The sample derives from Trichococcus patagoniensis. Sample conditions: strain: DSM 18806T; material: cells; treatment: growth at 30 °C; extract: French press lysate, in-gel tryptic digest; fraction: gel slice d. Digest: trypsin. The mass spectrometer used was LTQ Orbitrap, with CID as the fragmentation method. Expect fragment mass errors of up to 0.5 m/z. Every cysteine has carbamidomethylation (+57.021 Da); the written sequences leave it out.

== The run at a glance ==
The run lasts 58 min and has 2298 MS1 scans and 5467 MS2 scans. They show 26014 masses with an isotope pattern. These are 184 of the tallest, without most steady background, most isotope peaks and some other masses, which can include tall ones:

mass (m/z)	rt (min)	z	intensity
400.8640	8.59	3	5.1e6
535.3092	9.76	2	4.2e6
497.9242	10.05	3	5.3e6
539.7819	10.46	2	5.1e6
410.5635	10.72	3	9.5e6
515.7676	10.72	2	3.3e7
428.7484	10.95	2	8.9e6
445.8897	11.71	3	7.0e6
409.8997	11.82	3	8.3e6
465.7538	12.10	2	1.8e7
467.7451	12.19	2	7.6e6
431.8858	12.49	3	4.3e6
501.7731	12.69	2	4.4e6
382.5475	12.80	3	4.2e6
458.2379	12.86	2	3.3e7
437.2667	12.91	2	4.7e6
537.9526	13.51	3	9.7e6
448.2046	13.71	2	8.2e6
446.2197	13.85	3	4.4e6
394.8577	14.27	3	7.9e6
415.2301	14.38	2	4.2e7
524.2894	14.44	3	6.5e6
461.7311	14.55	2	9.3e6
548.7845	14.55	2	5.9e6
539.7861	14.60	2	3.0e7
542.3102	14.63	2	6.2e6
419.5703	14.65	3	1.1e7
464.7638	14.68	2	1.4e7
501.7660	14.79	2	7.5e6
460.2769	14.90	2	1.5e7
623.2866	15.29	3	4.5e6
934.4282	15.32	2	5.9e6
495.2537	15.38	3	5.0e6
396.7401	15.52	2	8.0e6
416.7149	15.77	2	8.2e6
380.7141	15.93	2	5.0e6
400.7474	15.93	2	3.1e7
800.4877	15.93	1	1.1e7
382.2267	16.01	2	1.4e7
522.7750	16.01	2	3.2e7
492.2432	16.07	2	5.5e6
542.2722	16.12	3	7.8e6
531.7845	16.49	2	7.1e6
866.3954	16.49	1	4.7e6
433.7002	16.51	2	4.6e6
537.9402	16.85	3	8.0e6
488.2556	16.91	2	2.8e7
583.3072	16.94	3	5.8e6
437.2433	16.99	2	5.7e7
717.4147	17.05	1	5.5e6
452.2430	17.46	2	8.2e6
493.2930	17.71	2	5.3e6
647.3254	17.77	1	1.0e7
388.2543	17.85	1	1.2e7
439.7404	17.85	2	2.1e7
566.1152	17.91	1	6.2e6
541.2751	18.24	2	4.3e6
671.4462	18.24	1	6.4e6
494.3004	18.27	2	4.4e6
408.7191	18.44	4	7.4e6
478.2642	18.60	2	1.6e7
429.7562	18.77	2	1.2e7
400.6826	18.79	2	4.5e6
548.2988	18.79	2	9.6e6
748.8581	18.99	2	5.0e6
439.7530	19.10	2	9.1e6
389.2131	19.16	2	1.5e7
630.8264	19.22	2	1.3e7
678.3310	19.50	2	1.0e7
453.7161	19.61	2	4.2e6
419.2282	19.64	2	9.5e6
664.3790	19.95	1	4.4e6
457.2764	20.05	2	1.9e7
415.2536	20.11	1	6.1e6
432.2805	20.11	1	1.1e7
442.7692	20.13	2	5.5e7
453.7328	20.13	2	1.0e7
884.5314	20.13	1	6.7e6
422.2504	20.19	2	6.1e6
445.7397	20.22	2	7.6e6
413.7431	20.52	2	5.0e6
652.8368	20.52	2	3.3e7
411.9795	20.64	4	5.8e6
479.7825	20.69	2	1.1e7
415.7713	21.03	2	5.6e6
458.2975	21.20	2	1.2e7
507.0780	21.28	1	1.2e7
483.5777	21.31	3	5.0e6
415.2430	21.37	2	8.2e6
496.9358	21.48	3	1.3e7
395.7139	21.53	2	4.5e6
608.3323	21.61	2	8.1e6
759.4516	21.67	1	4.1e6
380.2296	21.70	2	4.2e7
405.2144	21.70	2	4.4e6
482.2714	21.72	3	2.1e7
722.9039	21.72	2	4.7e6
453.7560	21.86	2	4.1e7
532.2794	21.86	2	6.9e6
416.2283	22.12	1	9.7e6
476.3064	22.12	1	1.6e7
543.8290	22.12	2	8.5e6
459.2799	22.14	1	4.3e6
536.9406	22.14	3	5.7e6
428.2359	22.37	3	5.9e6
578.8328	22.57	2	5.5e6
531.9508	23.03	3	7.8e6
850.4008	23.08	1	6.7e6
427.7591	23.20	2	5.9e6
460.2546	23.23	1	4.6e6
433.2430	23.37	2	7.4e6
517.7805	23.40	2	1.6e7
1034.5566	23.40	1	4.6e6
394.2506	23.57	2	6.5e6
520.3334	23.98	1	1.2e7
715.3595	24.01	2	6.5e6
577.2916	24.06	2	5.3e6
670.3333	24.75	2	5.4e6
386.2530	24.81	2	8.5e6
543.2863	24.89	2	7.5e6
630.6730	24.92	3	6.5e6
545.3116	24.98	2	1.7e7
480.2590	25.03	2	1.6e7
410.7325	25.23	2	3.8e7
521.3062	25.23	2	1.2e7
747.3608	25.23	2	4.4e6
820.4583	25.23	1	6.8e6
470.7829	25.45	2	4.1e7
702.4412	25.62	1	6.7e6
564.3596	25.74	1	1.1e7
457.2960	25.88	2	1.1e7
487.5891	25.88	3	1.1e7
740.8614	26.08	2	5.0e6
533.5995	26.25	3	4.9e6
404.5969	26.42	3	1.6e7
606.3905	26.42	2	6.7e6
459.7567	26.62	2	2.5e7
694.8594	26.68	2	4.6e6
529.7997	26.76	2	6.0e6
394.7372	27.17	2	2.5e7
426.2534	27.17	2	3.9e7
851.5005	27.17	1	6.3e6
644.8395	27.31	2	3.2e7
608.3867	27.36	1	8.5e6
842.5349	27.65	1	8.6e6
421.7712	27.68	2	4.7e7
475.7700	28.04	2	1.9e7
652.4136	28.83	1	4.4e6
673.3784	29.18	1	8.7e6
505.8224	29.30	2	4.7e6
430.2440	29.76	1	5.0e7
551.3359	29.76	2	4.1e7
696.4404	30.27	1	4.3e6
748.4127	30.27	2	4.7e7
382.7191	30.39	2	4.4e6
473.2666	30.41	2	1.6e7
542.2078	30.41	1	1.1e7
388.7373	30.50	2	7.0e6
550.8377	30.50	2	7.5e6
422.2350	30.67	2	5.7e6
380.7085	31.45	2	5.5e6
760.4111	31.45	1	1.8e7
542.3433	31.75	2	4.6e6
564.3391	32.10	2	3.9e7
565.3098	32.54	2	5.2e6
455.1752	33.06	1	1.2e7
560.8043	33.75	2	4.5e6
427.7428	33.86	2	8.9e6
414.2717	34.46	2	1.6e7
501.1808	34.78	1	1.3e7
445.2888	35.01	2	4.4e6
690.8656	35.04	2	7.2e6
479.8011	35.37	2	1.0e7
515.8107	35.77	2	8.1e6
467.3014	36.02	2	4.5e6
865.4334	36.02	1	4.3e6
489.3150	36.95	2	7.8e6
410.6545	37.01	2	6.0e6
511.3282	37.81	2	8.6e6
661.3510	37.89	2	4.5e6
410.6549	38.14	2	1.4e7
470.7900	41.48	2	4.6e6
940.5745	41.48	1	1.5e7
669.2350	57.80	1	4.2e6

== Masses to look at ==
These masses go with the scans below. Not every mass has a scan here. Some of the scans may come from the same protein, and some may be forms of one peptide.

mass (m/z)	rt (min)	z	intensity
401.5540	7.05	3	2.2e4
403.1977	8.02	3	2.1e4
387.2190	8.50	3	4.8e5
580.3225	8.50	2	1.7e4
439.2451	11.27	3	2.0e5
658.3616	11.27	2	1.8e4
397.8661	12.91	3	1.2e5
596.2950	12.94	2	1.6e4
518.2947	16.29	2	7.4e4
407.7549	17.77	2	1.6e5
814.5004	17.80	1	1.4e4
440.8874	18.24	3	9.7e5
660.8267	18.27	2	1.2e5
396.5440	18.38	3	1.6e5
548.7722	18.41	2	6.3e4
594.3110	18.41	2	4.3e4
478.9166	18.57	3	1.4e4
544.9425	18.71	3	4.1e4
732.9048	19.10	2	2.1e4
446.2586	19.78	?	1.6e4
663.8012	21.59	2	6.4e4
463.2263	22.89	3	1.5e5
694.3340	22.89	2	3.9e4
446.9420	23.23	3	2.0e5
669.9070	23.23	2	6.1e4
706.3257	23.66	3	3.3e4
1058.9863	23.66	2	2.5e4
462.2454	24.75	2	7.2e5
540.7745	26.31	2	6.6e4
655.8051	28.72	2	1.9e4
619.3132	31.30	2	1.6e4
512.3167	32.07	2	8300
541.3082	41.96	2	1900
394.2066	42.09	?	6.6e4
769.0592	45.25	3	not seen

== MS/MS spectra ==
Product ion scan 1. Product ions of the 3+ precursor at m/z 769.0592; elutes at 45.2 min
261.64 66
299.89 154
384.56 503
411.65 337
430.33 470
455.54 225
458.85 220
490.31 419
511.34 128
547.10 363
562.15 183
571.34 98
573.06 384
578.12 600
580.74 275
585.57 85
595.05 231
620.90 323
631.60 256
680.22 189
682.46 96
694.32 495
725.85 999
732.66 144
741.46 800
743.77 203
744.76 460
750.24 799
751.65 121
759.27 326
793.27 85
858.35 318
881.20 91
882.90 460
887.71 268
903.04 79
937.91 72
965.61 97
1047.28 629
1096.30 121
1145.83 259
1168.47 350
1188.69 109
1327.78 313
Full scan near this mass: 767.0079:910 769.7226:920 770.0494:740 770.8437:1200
Ions assigned: {"y4": 490.31, "y5-H2O": 571.34, "y10^2": 580.74, "b11-H2O^2": 620.90, "b12^2": 694.32, "b13^2": 743.77, "b14^2": 793.27, "y15^2": 858.35, "b10": 1145.83}
Leading candidate: M(+15.99)GNDRVTIQNLEVVMVDVEK [0.90]
Source protein: Large ribosomal subunit protein uL3 (rplC, A0A2T5IPA3)

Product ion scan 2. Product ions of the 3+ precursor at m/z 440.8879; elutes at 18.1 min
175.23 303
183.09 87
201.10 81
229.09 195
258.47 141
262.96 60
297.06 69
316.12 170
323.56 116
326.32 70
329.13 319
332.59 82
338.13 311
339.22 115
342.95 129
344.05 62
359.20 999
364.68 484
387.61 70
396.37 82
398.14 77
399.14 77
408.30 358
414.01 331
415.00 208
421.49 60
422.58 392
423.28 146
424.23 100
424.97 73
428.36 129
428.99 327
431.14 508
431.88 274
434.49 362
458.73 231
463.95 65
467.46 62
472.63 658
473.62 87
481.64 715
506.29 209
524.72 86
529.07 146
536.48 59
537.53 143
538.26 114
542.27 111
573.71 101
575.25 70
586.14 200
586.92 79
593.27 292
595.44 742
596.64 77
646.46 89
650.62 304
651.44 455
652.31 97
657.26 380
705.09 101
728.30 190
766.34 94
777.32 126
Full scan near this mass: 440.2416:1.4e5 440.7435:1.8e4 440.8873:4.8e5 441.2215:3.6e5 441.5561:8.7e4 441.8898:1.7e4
Ions assigned: {"y1": 175.23, "y5^2": 297.06, "b7^2": 329.13, "y6^2": 332.59, "y3": 359.20, "b8^2": 364.68, "b4": 398.14, "b9^2": 408.30, "b10^2": 481.64, "y4": 506.29, "b12^2 or y12-H2O^2": 573.71, "y5-H2O": 575.25, "y5": 593.27, "b7": 657.26, "b8": 728.30}
Leading candidate: RPGSMGAASFPSR [0.99]
Source protein: Large ribosomal subunit protein uL3 (rplC, A0A2T5IPA3)

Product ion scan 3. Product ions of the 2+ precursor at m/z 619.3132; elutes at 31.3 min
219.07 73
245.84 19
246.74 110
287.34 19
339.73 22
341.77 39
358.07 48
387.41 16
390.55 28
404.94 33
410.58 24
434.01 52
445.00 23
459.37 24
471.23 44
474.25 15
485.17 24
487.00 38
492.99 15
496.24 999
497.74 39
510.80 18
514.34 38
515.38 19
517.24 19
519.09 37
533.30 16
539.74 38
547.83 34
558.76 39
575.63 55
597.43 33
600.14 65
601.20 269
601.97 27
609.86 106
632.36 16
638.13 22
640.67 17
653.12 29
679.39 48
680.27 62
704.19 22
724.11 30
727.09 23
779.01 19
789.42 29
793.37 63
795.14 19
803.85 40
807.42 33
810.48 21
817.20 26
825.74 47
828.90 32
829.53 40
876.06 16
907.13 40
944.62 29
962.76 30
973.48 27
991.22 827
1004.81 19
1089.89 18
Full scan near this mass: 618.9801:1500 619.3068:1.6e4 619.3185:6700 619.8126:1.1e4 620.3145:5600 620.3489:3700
Ions assigned: {"a2": 219.07, "b2": 246.74, "y4": 434.01, "b4": 445.00, "y9^2": 496.24, "parent-H2O^2": 609.86, "y6": 680.27, "y7": 793.37, "y9-H2O": 973.48, "y9": 991.22}
Leading candidate: FVPTLMDEASK [0.35]
Source protein: Energy-coupling factor transporter transmembrane protein EcfT (ecfT, A0A2T5IHJ6), if the peptide is right

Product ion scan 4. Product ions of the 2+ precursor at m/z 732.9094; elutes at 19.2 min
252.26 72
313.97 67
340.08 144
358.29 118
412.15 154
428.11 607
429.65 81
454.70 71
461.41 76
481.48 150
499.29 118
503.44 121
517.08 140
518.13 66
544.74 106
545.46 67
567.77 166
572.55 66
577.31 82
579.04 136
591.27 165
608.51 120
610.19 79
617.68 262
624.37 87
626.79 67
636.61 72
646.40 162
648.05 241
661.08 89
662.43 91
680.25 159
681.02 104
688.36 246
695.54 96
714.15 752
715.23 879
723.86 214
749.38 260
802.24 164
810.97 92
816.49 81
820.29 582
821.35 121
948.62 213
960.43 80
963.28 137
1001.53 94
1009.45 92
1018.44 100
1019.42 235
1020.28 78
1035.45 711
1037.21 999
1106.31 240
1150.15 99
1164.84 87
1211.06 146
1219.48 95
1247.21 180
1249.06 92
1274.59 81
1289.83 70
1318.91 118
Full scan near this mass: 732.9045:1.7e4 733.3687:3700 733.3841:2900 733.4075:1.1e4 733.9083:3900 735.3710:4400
Ions assigned: {"y3-NH3": 313.97, "b5-H2O": 412.15, "y4": 428.11, "b6-H2O": 499.29, "b6": 517.08, "b12^2": 567.77, "y5": 591.27, "y12^2": 610.19, "b13^2": 624.37, "y13-H2O^2": 636.61, "y6": 648.05, "parent-H2O^2": 723.86, "y7": 749.38, "y8-H2O": 802.24, "y8": 820.29, "y8 M+1": 821.35, "y9": 948.62, "y10-NH3": 1018.44, "b11-H2O": 1019.42, "y10": 1035.45, "b11": 1037.21, "y11": 1106.31, "y12": 1219.48}
Leading candidate: SSALASKATGYPIAK [0.99]
Source protein: Carbamoyl-phosphate synthase large subunit (C8U37_11389, A0A2T5IIM5)

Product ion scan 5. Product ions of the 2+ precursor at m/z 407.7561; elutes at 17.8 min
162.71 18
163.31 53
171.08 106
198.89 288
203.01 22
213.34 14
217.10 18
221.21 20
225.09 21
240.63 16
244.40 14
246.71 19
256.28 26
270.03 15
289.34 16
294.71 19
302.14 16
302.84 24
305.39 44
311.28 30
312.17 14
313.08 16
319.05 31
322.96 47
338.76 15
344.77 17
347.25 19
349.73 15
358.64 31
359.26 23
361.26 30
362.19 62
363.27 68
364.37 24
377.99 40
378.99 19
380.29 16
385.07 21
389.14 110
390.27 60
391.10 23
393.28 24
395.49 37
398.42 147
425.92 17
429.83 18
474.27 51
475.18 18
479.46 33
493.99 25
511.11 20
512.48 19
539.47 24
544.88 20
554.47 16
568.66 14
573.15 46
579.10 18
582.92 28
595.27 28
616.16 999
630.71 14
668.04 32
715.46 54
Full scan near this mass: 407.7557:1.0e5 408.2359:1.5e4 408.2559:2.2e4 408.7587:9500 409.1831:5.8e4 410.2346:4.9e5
Ions assigned: {"a2": 171.08, "b2": 198.89, "y3": 389.14, "parent-H2O^2": 398.42, "y6": 616.16}
Leading candidate: VVGAVIEK [0.98]
Source protein: 8-oxo-dGTP diphosphatase (C8U37_105116, A0A2T5IN19)

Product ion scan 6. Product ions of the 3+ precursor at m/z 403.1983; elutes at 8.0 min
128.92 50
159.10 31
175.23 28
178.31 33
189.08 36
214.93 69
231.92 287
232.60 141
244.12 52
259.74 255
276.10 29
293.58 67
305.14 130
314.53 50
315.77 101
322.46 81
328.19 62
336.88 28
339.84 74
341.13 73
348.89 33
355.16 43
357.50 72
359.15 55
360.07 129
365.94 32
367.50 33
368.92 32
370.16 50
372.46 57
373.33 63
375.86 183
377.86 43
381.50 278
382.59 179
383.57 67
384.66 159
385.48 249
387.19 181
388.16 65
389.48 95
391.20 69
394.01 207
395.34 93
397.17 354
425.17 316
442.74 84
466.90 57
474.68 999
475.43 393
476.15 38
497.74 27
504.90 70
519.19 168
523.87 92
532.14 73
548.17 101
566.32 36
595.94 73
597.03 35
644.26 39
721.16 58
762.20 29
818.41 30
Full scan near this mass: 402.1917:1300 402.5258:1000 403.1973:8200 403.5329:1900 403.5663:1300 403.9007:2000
Ions assigned: {"y2": 244.12, "y5-H2O^2": 315.77, "b3-H2O": 341.13, "b3": 359.15, "y6^2": 381.50, "parent-H2O^3": 397.17, "y7^2": 425.17, "y8^2": 474.68, "y4": 519.19}
Leading candidate: CVVSNEM(+15.99)KPK [0.99]
Source protein: YlxR domain-containing protein (C8U37_1095, A0A2T5IKA5)

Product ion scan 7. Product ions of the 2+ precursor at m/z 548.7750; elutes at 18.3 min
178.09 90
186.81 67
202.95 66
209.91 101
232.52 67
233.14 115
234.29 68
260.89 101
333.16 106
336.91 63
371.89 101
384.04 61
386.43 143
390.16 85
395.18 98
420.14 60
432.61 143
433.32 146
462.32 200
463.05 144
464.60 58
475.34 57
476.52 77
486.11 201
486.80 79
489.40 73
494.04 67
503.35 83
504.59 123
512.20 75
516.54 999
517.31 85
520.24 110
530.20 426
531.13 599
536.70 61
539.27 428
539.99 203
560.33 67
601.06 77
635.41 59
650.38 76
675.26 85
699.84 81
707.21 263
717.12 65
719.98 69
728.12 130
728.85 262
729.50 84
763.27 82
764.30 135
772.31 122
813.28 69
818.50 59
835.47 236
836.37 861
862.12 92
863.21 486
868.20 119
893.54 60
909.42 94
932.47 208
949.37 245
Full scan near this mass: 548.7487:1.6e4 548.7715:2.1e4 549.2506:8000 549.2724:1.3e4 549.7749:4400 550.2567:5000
Ions assigned: {"a2": 233.14, "b2": 260.89, "y3": 333.16, "b3": 390.16, "y8^2": 475.34, "parent-H2O^2": 539.27, "y5": 560.33, "y6": 707.21, "b6": 764.30, "y7": 836.37, "b7": 863.21, "y8": 949.37}
Leading candidate: M(+15.99)IEM(+15.99)LNVSK [0.99]
Source protein: Cell division ATP-binding protein FtsE (ftsE, A0A2T5IMJ0)

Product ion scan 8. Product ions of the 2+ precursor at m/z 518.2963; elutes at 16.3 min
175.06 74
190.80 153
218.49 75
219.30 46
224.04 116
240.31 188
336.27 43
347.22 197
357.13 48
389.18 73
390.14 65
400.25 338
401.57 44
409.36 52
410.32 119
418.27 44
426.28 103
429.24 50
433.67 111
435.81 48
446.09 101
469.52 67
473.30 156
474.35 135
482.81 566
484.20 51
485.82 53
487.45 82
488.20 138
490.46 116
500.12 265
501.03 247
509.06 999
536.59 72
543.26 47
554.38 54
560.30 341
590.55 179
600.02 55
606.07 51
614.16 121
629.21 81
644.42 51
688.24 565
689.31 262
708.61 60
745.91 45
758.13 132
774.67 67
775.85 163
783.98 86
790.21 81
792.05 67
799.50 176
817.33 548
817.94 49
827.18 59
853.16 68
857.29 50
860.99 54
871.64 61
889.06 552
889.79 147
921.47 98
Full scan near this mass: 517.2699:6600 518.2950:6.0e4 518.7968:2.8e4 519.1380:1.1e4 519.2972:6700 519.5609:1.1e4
Ions assigned: {"y3": 347.22, "y7-H2O^2": 400.25, "y7^2": 409.36, "y4-NH3": 429.24, "y4": 446.09, "y8^2": 482.81, "parent-H2O^2": 509.06, "y5-NH3": 543.26, "y5": 560.30, "y6": 688.24, "y7-H2O": 799.50, "y7": 817.33}
Leading candidate: AFEKNVSLK [0.99]
Source protein: Putative enzyme in amino acid metabolism (C8U37_101173, A0A2T5IR93)

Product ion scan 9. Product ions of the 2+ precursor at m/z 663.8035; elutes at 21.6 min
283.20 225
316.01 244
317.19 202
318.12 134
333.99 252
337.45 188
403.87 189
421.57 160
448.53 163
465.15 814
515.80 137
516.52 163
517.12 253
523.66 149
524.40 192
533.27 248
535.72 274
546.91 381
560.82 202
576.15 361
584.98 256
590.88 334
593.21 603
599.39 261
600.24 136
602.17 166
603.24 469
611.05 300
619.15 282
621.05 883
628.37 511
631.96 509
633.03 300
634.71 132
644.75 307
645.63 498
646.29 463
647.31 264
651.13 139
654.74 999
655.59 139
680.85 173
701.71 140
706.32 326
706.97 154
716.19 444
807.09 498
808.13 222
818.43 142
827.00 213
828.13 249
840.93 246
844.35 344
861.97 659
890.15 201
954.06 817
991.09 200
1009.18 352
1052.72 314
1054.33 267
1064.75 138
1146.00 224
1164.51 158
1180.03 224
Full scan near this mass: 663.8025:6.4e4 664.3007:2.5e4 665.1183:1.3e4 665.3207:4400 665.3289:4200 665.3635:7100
Ions assigned: {"y4": 465.15, "y5": 593.21, "b6": 621.05, "y11^2": 628.37, "parent-H2O^2": 654.74, "y6": 706.32, "b7-H2O": 716.19, "y7": 807.09, "y7 M+1": 808.13, "y8": 954.06, "b9-H2O": 991.09, "b9": 1009.18}
Leading candidate: AGDEM(+15.99)TLQFGNK [0.99]
Source protein: RQC P-site tRNA stabilizing factor (rqcP, A0A2T5IPB3)

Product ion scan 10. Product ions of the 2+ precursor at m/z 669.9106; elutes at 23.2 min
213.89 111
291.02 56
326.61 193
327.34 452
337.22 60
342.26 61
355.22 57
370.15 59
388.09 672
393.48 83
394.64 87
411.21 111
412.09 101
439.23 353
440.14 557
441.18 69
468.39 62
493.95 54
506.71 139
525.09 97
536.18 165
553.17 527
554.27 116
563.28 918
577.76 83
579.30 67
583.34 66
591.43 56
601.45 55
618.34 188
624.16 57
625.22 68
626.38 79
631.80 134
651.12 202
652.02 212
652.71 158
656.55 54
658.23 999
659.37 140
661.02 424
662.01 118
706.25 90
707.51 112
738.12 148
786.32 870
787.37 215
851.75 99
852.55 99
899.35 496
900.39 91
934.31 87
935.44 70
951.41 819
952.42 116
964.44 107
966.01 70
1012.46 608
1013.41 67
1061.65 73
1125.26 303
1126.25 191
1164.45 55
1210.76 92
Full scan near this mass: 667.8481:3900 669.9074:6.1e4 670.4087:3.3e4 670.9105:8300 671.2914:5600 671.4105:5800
Ions assigned: {"b2": 213.89, "y3": 291.02, "y4-H2O": 370.15, "y4": 388.09, "b4": 440.14, "b4 M+1": 441.18, "y10^2": 506.71, "b5-NH3": 536.18, "b5": 553.17, "b5 M+1": 554.27, "y11^2": 563.28, "y7": 658.23, "y7 M+1": 659.37, "parent-H2O^2": 661.02, "y8": 786.32, "y8 M+1": 787.37, "y9": 899.35, "y9 M+1": 900.39, "b9": 951.41, "b9 M+1": 952.42, "y10": 1012.46, "y10 M+1": 1013.41}
Leading candidate: NVILIKGNVPGSK [0.99]
Source protein: Large ribosomal subunit protein uL3 (rplC, A0A2T5IPA3)

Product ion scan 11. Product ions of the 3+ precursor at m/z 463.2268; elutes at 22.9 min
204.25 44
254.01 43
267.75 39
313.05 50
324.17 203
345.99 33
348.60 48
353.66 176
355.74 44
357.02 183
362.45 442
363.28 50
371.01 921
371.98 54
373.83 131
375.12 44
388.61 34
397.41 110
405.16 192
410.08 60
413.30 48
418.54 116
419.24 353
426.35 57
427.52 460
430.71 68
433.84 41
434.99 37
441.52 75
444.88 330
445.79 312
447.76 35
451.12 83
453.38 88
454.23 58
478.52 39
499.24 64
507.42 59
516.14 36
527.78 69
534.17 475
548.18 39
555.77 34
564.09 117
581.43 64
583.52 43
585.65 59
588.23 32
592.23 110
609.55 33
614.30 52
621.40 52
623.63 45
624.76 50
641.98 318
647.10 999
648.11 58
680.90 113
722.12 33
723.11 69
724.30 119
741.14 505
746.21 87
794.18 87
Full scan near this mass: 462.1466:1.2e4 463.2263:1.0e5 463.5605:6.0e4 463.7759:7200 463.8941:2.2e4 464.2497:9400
Ions assigned: {"y6^2": 324.17, "y4-NH3": 357.02, "b7^2": 371.01, "y7^2 or y4": 373.83, "b8-H2O^2": 418.54, "b8^2": 427.52, "y8^2": 430.71, "y5": 534.17, "b10^2": 564.09, "b6": 641.98, "y6": 647.10, "y6 M+1": 648.11, "b7": 741.14, "y7": 746.21}
Leading candidate: SHSDTNVLCLGGK [0.99]
Source protein: Ribose 5-phosphate isomerase B (C8U37_11536, A0A2T5IGP5)

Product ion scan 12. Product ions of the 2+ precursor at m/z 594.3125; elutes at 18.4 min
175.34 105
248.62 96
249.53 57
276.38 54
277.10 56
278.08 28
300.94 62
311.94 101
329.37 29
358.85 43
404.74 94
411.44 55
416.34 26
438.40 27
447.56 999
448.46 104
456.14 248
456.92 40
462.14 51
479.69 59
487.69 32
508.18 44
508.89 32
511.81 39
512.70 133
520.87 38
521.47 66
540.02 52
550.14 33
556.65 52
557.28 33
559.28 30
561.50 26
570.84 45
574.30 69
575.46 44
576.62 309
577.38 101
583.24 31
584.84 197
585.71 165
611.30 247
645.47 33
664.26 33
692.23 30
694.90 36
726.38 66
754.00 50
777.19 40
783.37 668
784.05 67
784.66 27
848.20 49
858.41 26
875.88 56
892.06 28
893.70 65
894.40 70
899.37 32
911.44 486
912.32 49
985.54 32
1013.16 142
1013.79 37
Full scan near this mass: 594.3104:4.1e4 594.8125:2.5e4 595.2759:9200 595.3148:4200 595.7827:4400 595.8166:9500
Ions assigned: {"y1": 175.34, "b2": 277.10, "y2": 311.94, "y8^2": 456.14, "b4": 462.14, "y9^2": 512.70, "b5-H2O": 559.28, "y5": 611.30, "b6": 664.26, "y6": 726.38, "b7": 777.19, "y7": 783.37, "b8-H2O": 858.41, "y8-NH3": 894.40, "y8": 911.44, "y8 M+1": 912.32}
Leading candidate: YIQGDSLVHR [0.99]
Source protein: Energy-coupling factor transporter transmembrane protein EcfT (ecfT, A0A2T5IHJ6)

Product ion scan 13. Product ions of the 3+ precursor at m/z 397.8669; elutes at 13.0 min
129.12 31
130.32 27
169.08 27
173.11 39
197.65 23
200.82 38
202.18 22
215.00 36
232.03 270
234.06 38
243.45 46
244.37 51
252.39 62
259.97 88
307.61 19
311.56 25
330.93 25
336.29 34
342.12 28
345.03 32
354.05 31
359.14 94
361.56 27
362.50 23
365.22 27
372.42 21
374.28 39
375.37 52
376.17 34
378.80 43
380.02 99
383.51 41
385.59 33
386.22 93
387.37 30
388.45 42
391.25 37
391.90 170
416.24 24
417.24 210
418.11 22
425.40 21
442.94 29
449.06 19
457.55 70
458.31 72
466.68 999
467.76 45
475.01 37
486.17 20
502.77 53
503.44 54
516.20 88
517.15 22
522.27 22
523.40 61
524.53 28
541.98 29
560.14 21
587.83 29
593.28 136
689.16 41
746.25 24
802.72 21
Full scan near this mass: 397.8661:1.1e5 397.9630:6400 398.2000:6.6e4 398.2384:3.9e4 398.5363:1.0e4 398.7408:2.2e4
Against scan 6, the neutral mass is about 15.99 Da lighter. Shared peaks include scan 6's b3. Shifted by that mass, divided by the ion's charge: that scan's y7^2 to 417.24, y8^2 to 466.68.
Ions assigned: {"a2": 232.03, "b2": 259.97, "b3": 359.14, "parent-H2O^3": 391.90, "y7^2": 417.24, "y8^2": 466.68, "y9^2": 516.20, "b5": 560.14, "b6": 689.16}
Leading candidate: CVVSNEMKPK [0.99]
Source protein: YlxR domain-containing protein (C8U37_1095, A0A2T5IKA5)

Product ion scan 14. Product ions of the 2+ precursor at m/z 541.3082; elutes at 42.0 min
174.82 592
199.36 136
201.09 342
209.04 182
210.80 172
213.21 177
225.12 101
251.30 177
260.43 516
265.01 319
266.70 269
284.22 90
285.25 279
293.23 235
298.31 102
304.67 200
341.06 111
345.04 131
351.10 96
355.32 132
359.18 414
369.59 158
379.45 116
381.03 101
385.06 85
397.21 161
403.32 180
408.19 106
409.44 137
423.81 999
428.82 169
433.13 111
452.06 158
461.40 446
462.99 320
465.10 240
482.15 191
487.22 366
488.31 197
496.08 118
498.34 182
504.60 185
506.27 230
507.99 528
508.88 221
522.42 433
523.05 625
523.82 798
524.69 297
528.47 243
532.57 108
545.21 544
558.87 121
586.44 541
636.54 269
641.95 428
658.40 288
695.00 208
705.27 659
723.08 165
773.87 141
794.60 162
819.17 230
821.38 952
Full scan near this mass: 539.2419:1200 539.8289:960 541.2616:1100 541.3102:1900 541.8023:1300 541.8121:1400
Ions assigned: {"y1": 174.82, "y3-H2O": 341.06, "y3": 359.18, "parent-H2O^2": 532.57, "y5": 545.21, "y6": 658.40, "b6-H2O": 705.27, "y7": 821.38}
Leading candidate: LFYLGEALR [0.95]
Source protein: Carbamoyl-phosphate synthase large subunit (C8U37_11389, A0A2T5IIM5)

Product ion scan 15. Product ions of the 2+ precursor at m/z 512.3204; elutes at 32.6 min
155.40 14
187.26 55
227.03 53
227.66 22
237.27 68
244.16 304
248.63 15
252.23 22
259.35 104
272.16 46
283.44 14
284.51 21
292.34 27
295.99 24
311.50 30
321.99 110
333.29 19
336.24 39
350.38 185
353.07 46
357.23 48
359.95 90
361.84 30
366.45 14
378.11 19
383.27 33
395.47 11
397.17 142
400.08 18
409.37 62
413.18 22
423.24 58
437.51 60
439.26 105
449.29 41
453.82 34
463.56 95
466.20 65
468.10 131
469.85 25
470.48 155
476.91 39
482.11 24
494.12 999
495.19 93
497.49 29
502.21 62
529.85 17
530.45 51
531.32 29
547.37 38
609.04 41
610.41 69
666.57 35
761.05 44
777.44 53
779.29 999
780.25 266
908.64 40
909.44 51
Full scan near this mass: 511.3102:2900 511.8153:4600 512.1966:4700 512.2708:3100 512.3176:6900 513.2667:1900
Ions assigned: no ion series assigned
Leading candidate: no confident match

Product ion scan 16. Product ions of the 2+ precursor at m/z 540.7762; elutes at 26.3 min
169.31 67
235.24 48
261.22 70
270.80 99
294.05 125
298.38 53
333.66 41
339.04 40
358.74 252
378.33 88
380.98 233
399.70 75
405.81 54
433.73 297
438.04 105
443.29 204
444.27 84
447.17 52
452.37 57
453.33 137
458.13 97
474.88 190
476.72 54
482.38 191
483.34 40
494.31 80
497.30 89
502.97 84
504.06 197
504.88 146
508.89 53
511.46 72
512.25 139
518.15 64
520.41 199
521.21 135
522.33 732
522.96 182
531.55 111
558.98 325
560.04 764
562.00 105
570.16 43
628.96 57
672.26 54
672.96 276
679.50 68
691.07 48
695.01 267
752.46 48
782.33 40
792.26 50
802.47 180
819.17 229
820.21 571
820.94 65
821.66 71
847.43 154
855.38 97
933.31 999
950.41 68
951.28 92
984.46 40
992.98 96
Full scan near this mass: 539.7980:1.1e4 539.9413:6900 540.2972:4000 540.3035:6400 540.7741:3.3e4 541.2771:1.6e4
Relative to scan 7, this peptide measures about 16.00 Da lighter. Recurring here: scan 7's y5. Shifted by that mass: that scan's b7 to 847.43, y6 to 691.07, y7 to 820.21, y8 to 933.31.
Ions assigned: {"y4": 447.17, "b4-H2O": 502.97, "parent-H2O^2": 531.55, "y5": 560.04, "y6": 691.07, "y7": 820.21, "b7": 847.43, "y8": 933.31}
Leading candidate: M(+15.99)IEMLNVSK [0.99]
Source protein: Cell division ATP-binding protein FtsE (ftsE, A0A2T5IMJ0)

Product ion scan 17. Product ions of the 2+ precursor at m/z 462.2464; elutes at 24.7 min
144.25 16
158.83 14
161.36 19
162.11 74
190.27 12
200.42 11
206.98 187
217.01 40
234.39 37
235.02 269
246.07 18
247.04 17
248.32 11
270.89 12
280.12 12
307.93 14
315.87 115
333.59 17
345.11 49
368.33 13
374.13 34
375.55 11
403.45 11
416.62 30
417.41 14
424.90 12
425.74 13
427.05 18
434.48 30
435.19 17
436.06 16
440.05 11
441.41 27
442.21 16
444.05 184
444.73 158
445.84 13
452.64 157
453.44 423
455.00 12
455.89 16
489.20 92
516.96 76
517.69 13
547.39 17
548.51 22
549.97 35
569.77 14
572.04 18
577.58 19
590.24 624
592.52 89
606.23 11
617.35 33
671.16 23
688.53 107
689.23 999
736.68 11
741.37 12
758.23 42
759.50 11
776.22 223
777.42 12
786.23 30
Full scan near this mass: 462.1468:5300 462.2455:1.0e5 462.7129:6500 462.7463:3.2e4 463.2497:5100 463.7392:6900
Ions assigned: {"b3-H2O": 315.87, "y3": 374.13, "parent-H2O^2": 453.44, "y4": 489.20, "y5": 590.24}
Leading candidate: GYITDQVK [0.95]
Source protein: FAD:protein FMN transferase (C8U37_11115, A0A2T5IJD5)

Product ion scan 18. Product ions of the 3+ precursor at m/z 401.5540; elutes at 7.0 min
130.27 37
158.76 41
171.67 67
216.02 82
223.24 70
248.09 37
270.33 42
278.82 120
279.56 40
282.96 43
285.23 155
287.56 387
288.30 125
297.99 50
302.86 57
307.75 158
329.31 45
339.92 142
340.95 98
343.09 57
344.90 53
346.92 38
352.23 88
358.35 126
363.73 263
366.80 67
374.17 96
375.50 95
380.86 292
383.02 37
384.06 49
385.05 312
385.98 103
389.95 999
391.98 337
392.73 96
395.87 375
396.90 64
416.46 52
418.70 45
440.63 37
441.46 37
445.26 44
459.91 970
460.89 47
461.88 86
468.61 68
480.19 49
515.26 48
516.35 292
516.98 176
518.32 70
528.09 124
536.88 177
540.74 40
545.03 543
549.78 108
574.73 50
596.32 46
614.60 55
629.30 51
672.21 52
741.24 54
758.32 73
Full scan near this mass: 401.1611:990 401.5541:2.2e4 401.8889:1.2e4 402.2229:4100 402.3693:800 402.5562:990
Ions assigned: {"y5-H2O^2": 278.82, "b3 or y2-H2O": 285.23, "y5^2": 287.56, "y6^2": 352.23, "y10^3": 363.73, "y3": 374.17, "parent-H2O^3": 395.87, "y7^2": 416.46, "y4": 445.26, "y8^2": 459.91, "y9^2": 516.35, "y10^2": 545.03, "b6": 629.30, "b7": 758.32}
Leading candidate: NGLSKEEAAKR [0.99]
Source protein: P-type Ca(2+) transporter (C8U37_10563, A0A2T5IMW7)

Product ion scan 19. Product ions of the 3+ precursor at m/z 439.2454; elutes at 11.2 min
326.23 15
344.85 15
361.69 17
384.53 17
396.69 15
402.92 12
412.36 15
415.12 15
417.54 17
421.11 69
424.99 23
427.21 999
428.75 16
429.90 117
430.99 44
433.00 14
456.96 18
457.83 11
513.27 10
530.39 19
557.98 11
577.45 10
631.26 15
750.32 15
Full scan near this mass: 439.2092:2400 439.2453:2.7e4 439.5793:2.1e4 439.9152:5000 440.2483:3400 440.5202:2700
Ions assigned: no ion series assigned
Leading candidate: EVKPSSGTVQVGK [0.90]
Source protein: Cell division ATP-binding protein FtsE (ftsE, A0A2T5IMJ0)

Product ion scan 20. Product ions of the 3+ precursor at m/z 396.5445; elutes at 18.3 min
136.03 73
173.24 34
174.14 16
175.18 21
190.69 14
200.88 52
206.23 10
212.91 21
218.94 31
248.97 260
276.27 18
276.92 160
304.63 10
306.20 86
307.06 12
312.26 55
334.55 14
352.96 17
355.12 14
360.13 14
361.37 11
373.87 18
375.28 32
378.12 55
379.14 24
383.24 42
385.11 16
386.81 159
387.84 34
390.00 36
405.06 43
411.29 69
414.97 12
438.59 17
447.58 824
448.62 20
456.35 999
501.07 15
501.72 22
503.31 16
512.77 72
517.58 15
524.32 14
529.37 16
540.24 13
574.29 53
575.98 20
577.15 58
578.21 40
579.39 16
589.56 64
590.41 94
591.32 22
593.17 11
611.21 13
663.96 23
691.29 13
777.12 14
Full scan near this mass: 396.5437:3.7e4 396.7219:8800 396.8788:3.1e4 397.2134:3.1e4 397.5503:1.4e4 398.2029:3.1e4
Same neutral mass as scan 12, at another charge and at about the same time. The peaks in common include that scan's b2, y1, y2, y8^2 and y9^2.
Ions assigned: {"y1": 175.18, "a2": 248.97, "b2": 276.92, "y5^2": 306.20, "y2": 312.26, "b3": 405.06, "y3": 411.29, "y8-H2O^2 or y8-NH3^2": 447.58, "y8^2": 456.35, "y9^2": 512.77, "b5": 577.15}
Leading candidate: YIQGDSLVHR [0.99]
Source protein: Energy-coupling factor transporter transmembrane protein EcfT (ecfT, A0A2T5IHJ6)

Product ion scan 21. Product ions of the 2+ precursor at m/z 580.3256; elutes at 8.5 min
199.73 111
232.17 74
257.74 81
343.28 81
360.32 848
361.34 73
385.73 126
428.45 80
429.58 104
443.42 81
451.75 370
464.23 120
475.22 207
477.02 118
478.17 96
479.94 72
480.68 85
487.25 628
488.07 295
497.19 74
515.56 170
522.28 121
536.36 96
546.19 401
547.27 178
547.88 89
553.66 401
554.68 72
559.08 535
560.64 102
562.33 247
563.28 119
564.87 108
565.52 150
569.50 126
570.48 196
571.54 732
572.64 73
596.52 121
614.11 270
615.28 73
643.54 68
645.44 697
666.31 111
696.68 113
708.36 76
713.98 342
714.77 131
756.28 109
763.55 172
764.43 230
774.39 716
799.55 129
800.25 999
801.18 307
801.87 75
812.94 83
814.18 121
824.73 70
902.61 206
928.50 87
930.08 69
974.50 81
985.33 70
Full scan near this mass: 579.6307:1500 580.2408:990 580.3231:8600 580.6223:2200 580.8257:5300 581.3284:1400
Ions assigned: {"y2": 232.17, "y3-NH3 or b7^2": 343.28, "y3": 360.32, "y3 M+1": 361.34, "y8^2": 451.75, "y4": 475.22, "y9^2": 487.25, "b5-H2O": 497.19, "y5": 546.19, "y5 M+1": 547.27, "parent-H2O^2": 571.54, "y6": 645.44, "y7": 774.39, "b8": 800.25, "b8 M+1": 801.18, "y8": 902.61, "b9": 928.50, "b10": 985.33}
Leading candidate: SVAKEVADKGR [0.99]
Source protein: RQC P-site tRNA stabilizing factor (rqcP, A0A2T5IPB3)

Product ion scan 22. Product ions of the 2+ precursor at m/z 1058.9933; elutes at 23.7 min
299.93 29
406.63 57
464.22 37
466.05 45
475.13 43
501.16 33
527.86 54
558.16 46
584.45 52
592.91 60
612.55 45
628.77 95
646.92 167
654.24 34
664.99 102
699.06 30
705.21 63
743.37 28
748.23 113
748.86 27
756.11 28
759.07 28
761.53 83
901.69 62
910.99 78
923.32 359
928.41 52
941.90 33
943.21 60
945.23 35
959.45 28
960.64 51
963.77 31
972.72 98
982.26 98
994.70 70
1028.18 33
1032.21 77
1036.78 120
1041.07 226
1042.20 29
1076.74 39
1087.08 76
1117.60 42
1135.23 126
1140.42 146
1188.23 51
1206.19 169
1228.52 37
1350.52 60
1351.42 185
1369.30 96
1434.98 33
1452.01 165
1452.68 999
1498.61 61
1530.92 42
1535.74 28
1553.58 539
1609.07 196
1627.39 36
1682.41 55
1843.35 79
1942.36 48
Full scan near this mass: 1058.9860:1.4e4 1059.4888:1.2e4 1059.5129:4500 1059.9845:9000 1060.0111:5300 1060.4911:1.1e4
Ions assigned: {"b6-H2O": 646.92, "b6": 664.99, "y6": 748.23, "y7": 910.99, "y16^2": 923.32, "y17^2": 972.72, "y8": 982.26, "b11": 1135.23, "y10": 1140.42, "b12-H2O": 1188.23, "b12": 1206.19, "b13-H2O": 1351.42, "b13": 1369.30, "y13": 1452.68, "b14": 1498.61, "y14": 1553.58, "b15": 1627.39, "y15": 1682.41, "b17": 1843.35}
Leading candidate: ATVYETPTNSAAYEESEVR [0.99]
Source protein: 6-carboxy-5,6,7,8-tetrahydropterin synthase (C8U37_11293, A0A2T5IJ18)

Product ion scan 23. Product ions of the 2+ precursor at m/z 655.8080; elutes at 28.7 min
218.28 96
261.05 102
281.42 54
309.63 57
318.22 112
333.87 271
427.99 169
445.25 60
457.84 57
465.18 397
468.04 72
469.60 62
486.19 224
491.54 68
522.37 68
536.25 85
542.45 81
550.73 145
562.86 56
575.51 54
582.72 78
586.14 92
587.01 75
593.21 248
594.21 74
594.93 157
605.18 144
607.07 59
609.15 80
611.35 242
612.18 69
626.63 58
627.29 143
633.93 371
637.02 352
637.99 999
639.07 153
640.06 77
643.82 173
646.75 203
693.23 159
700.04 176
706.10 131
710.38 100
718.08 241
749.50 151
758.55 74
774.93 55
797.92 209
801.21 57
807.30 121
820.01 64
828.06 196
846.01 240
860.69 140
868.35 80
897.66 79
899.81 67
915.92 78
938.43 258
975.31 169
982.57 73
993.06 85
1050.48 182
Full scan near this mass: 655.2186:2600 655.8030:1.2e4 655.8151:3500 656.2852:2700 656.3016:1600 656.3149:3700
Relative to scan 9, the neutral mass is about 15.99 Da lighter. The peaks in common include scan 9's y4, y5 and y7. Moved by the same mass: that scan's b6 to 605.18, y8 to 938.43.
Ions assigned: {"y2": 261.05, "y3": 318.22, "y4": 465.18, "y8^2": 469.60, "b5-H2O": 486.19, "y5": 593.21, "y5 M+1": 594.21, "b6": 605.18, "parent-H2O^2": 646.75, "y7": 807.30, "y8": 938.43, "b9-H2O": 975.31, "b10 or y9-NH3": 1050.48}
Leading candidate: AGDEMTLQFGNK [0.99]
Source protein: RQC P-site tRNA stabilizing factor (rqcP, A0A2T5IPB3)

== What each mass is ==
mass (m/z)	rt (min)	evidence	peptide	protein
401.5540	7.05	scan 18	NGLSKEEAAKR	P-type Ca(2+) transporter (A0A2T5IMW7)
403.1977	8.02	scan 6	CVVSNEM(+15.99)KPK	YlxR domain-containing protein (A0A2T5IKA5)
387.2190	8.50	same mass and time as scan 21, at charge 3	SVAKEVADKGR	rqcP
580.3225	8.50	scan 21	SVAKEVADKGR	rqcP
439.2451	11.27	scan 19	EVKPSSGTVQVGK	ftsE
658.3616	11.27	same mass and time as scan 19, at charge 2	EVKPSSGTVQVGK	ftsE
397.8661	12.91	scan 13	CVVSNEMKPK	YlxR domain-containing protein (A0A2T5IKA5)
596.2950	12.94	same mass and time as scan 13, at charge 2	CVVSNEMKPK	YlxR domain-containing protein (A0A2T5IKA5)
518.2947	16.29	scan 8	AFEKNVSLK	Putative enzyme in amino acid metabolism (A0A2T5IR93)
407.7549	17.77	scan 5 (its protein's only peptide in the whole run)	VVGAVIEK	8-oxo-dGTP diphosphatase (A0A2T5IN19) (rests on one peptide)
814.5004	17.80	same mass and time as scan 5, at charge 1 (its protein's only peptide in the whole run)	VVGAVIEK	8-oxo-dGTP diphosphatase (A0A2T5IN19) (rests on one peptide)
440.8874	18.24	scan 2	RPGSMGAASFPSR	rplC
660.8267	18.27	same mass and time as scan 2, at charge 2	RPGSMGAASFPSR	rplC
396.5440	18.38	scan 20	YIQGDSLVHR	ecfT
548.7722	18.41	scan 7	M(+15.99)IEM(+15.99)LNVSK	ftsE
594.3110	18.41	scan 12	YIQGDSLVHR	ecfT
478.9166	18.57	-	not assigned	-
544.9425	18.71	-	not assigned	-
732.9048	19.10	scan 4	SSALASKATGYPIAK	Carbamoyl-phosphate synthase large subunit (A0A2T5IIM5)
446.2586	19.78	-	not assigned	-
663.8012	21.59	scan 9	AGDEM(+15.99)TLQFGNK	rqcP
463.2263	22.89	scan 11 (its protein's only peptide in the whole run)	SHSDTNVLCLGGK	Ribose 5-phosphate isomerase B (A0A2T5IGP5) (rests on one peptide)
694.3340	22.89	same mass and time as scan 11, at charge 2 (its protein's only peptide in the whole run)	SHSDTNVLCLGGK	Ribose 5-phosphate isomerase B (A0A2T5IGP5) (rests on one peptide)
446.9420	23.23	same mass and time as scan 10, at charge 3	NVILIKGNVPGSK	rplC
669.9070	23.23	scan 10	NVILIKGNVPGSK	rplC
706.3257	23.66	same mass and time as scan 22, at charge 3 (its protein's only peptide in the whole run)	ATVYETPTNSAAYEESEVR	6-carboxy-5,6,7,8-tetrahydropterin synthase (A0A2T5IJ18) (rests on one peptide)
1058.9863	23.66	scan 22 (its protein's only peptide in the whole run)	ATVYETPTNSAAYEESEVR	6-carboxy-5,6,7,8-tetrahydropterin synthase (A0A2T5IJ18) (rests on one peptide)
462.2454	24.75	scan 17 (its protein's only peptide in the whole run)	GYITDQVK	FAD:protein FMN transferase (A0A2T5IJD5) (rests on one peptide)
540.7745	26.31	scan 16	M(+15.99)IEMLNVSK	ftsE
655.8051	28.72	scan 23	AGDEMTLQFGNK	rqcP
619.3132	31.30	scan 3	FVPTLMDEASK (only a guess)	ecfT, if the peptide is right
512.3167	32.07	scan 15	not assigned	-
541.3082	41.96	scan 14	LFYLGEALR	Carbamoyl-phosphate synthase large subunit (A0A2T5IIM5)
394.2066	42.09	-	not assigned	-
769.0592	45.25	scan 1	M(+15.99)GNDRVTIQNLEVVMVDVEK	rplC

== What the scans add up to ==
- Scans 1, 2 and 10: 3 peptides of Large ribosomal subunit protein uL3 (rplC, A0A2T5IPA3). These scans cover residues 142-154 and 165-197 of its 212 residues.
- Scans 4 and 14: 2 peptides of Carbamoyl-phosphate synthase large subunit (C8U37_11389, A0A2T5IIM5). These scans cover residues 306-320 and 434-442 of its 483 residues.
- Scans 7, 16 and 19: 2 peptides of Cell division ATP-binding protein FtsE (ftsE, A0A2T5IMJ0). These scans cover residues 1-9 and 51-63 of its 228 residues.
- Scans 9, 21 and 23: 2 peptides of RQC P-site tRNA stabilizing factor (rqcP, A0A2T5IPB3). These scans cover residues 17-27 and 43-54 of its 92 residues.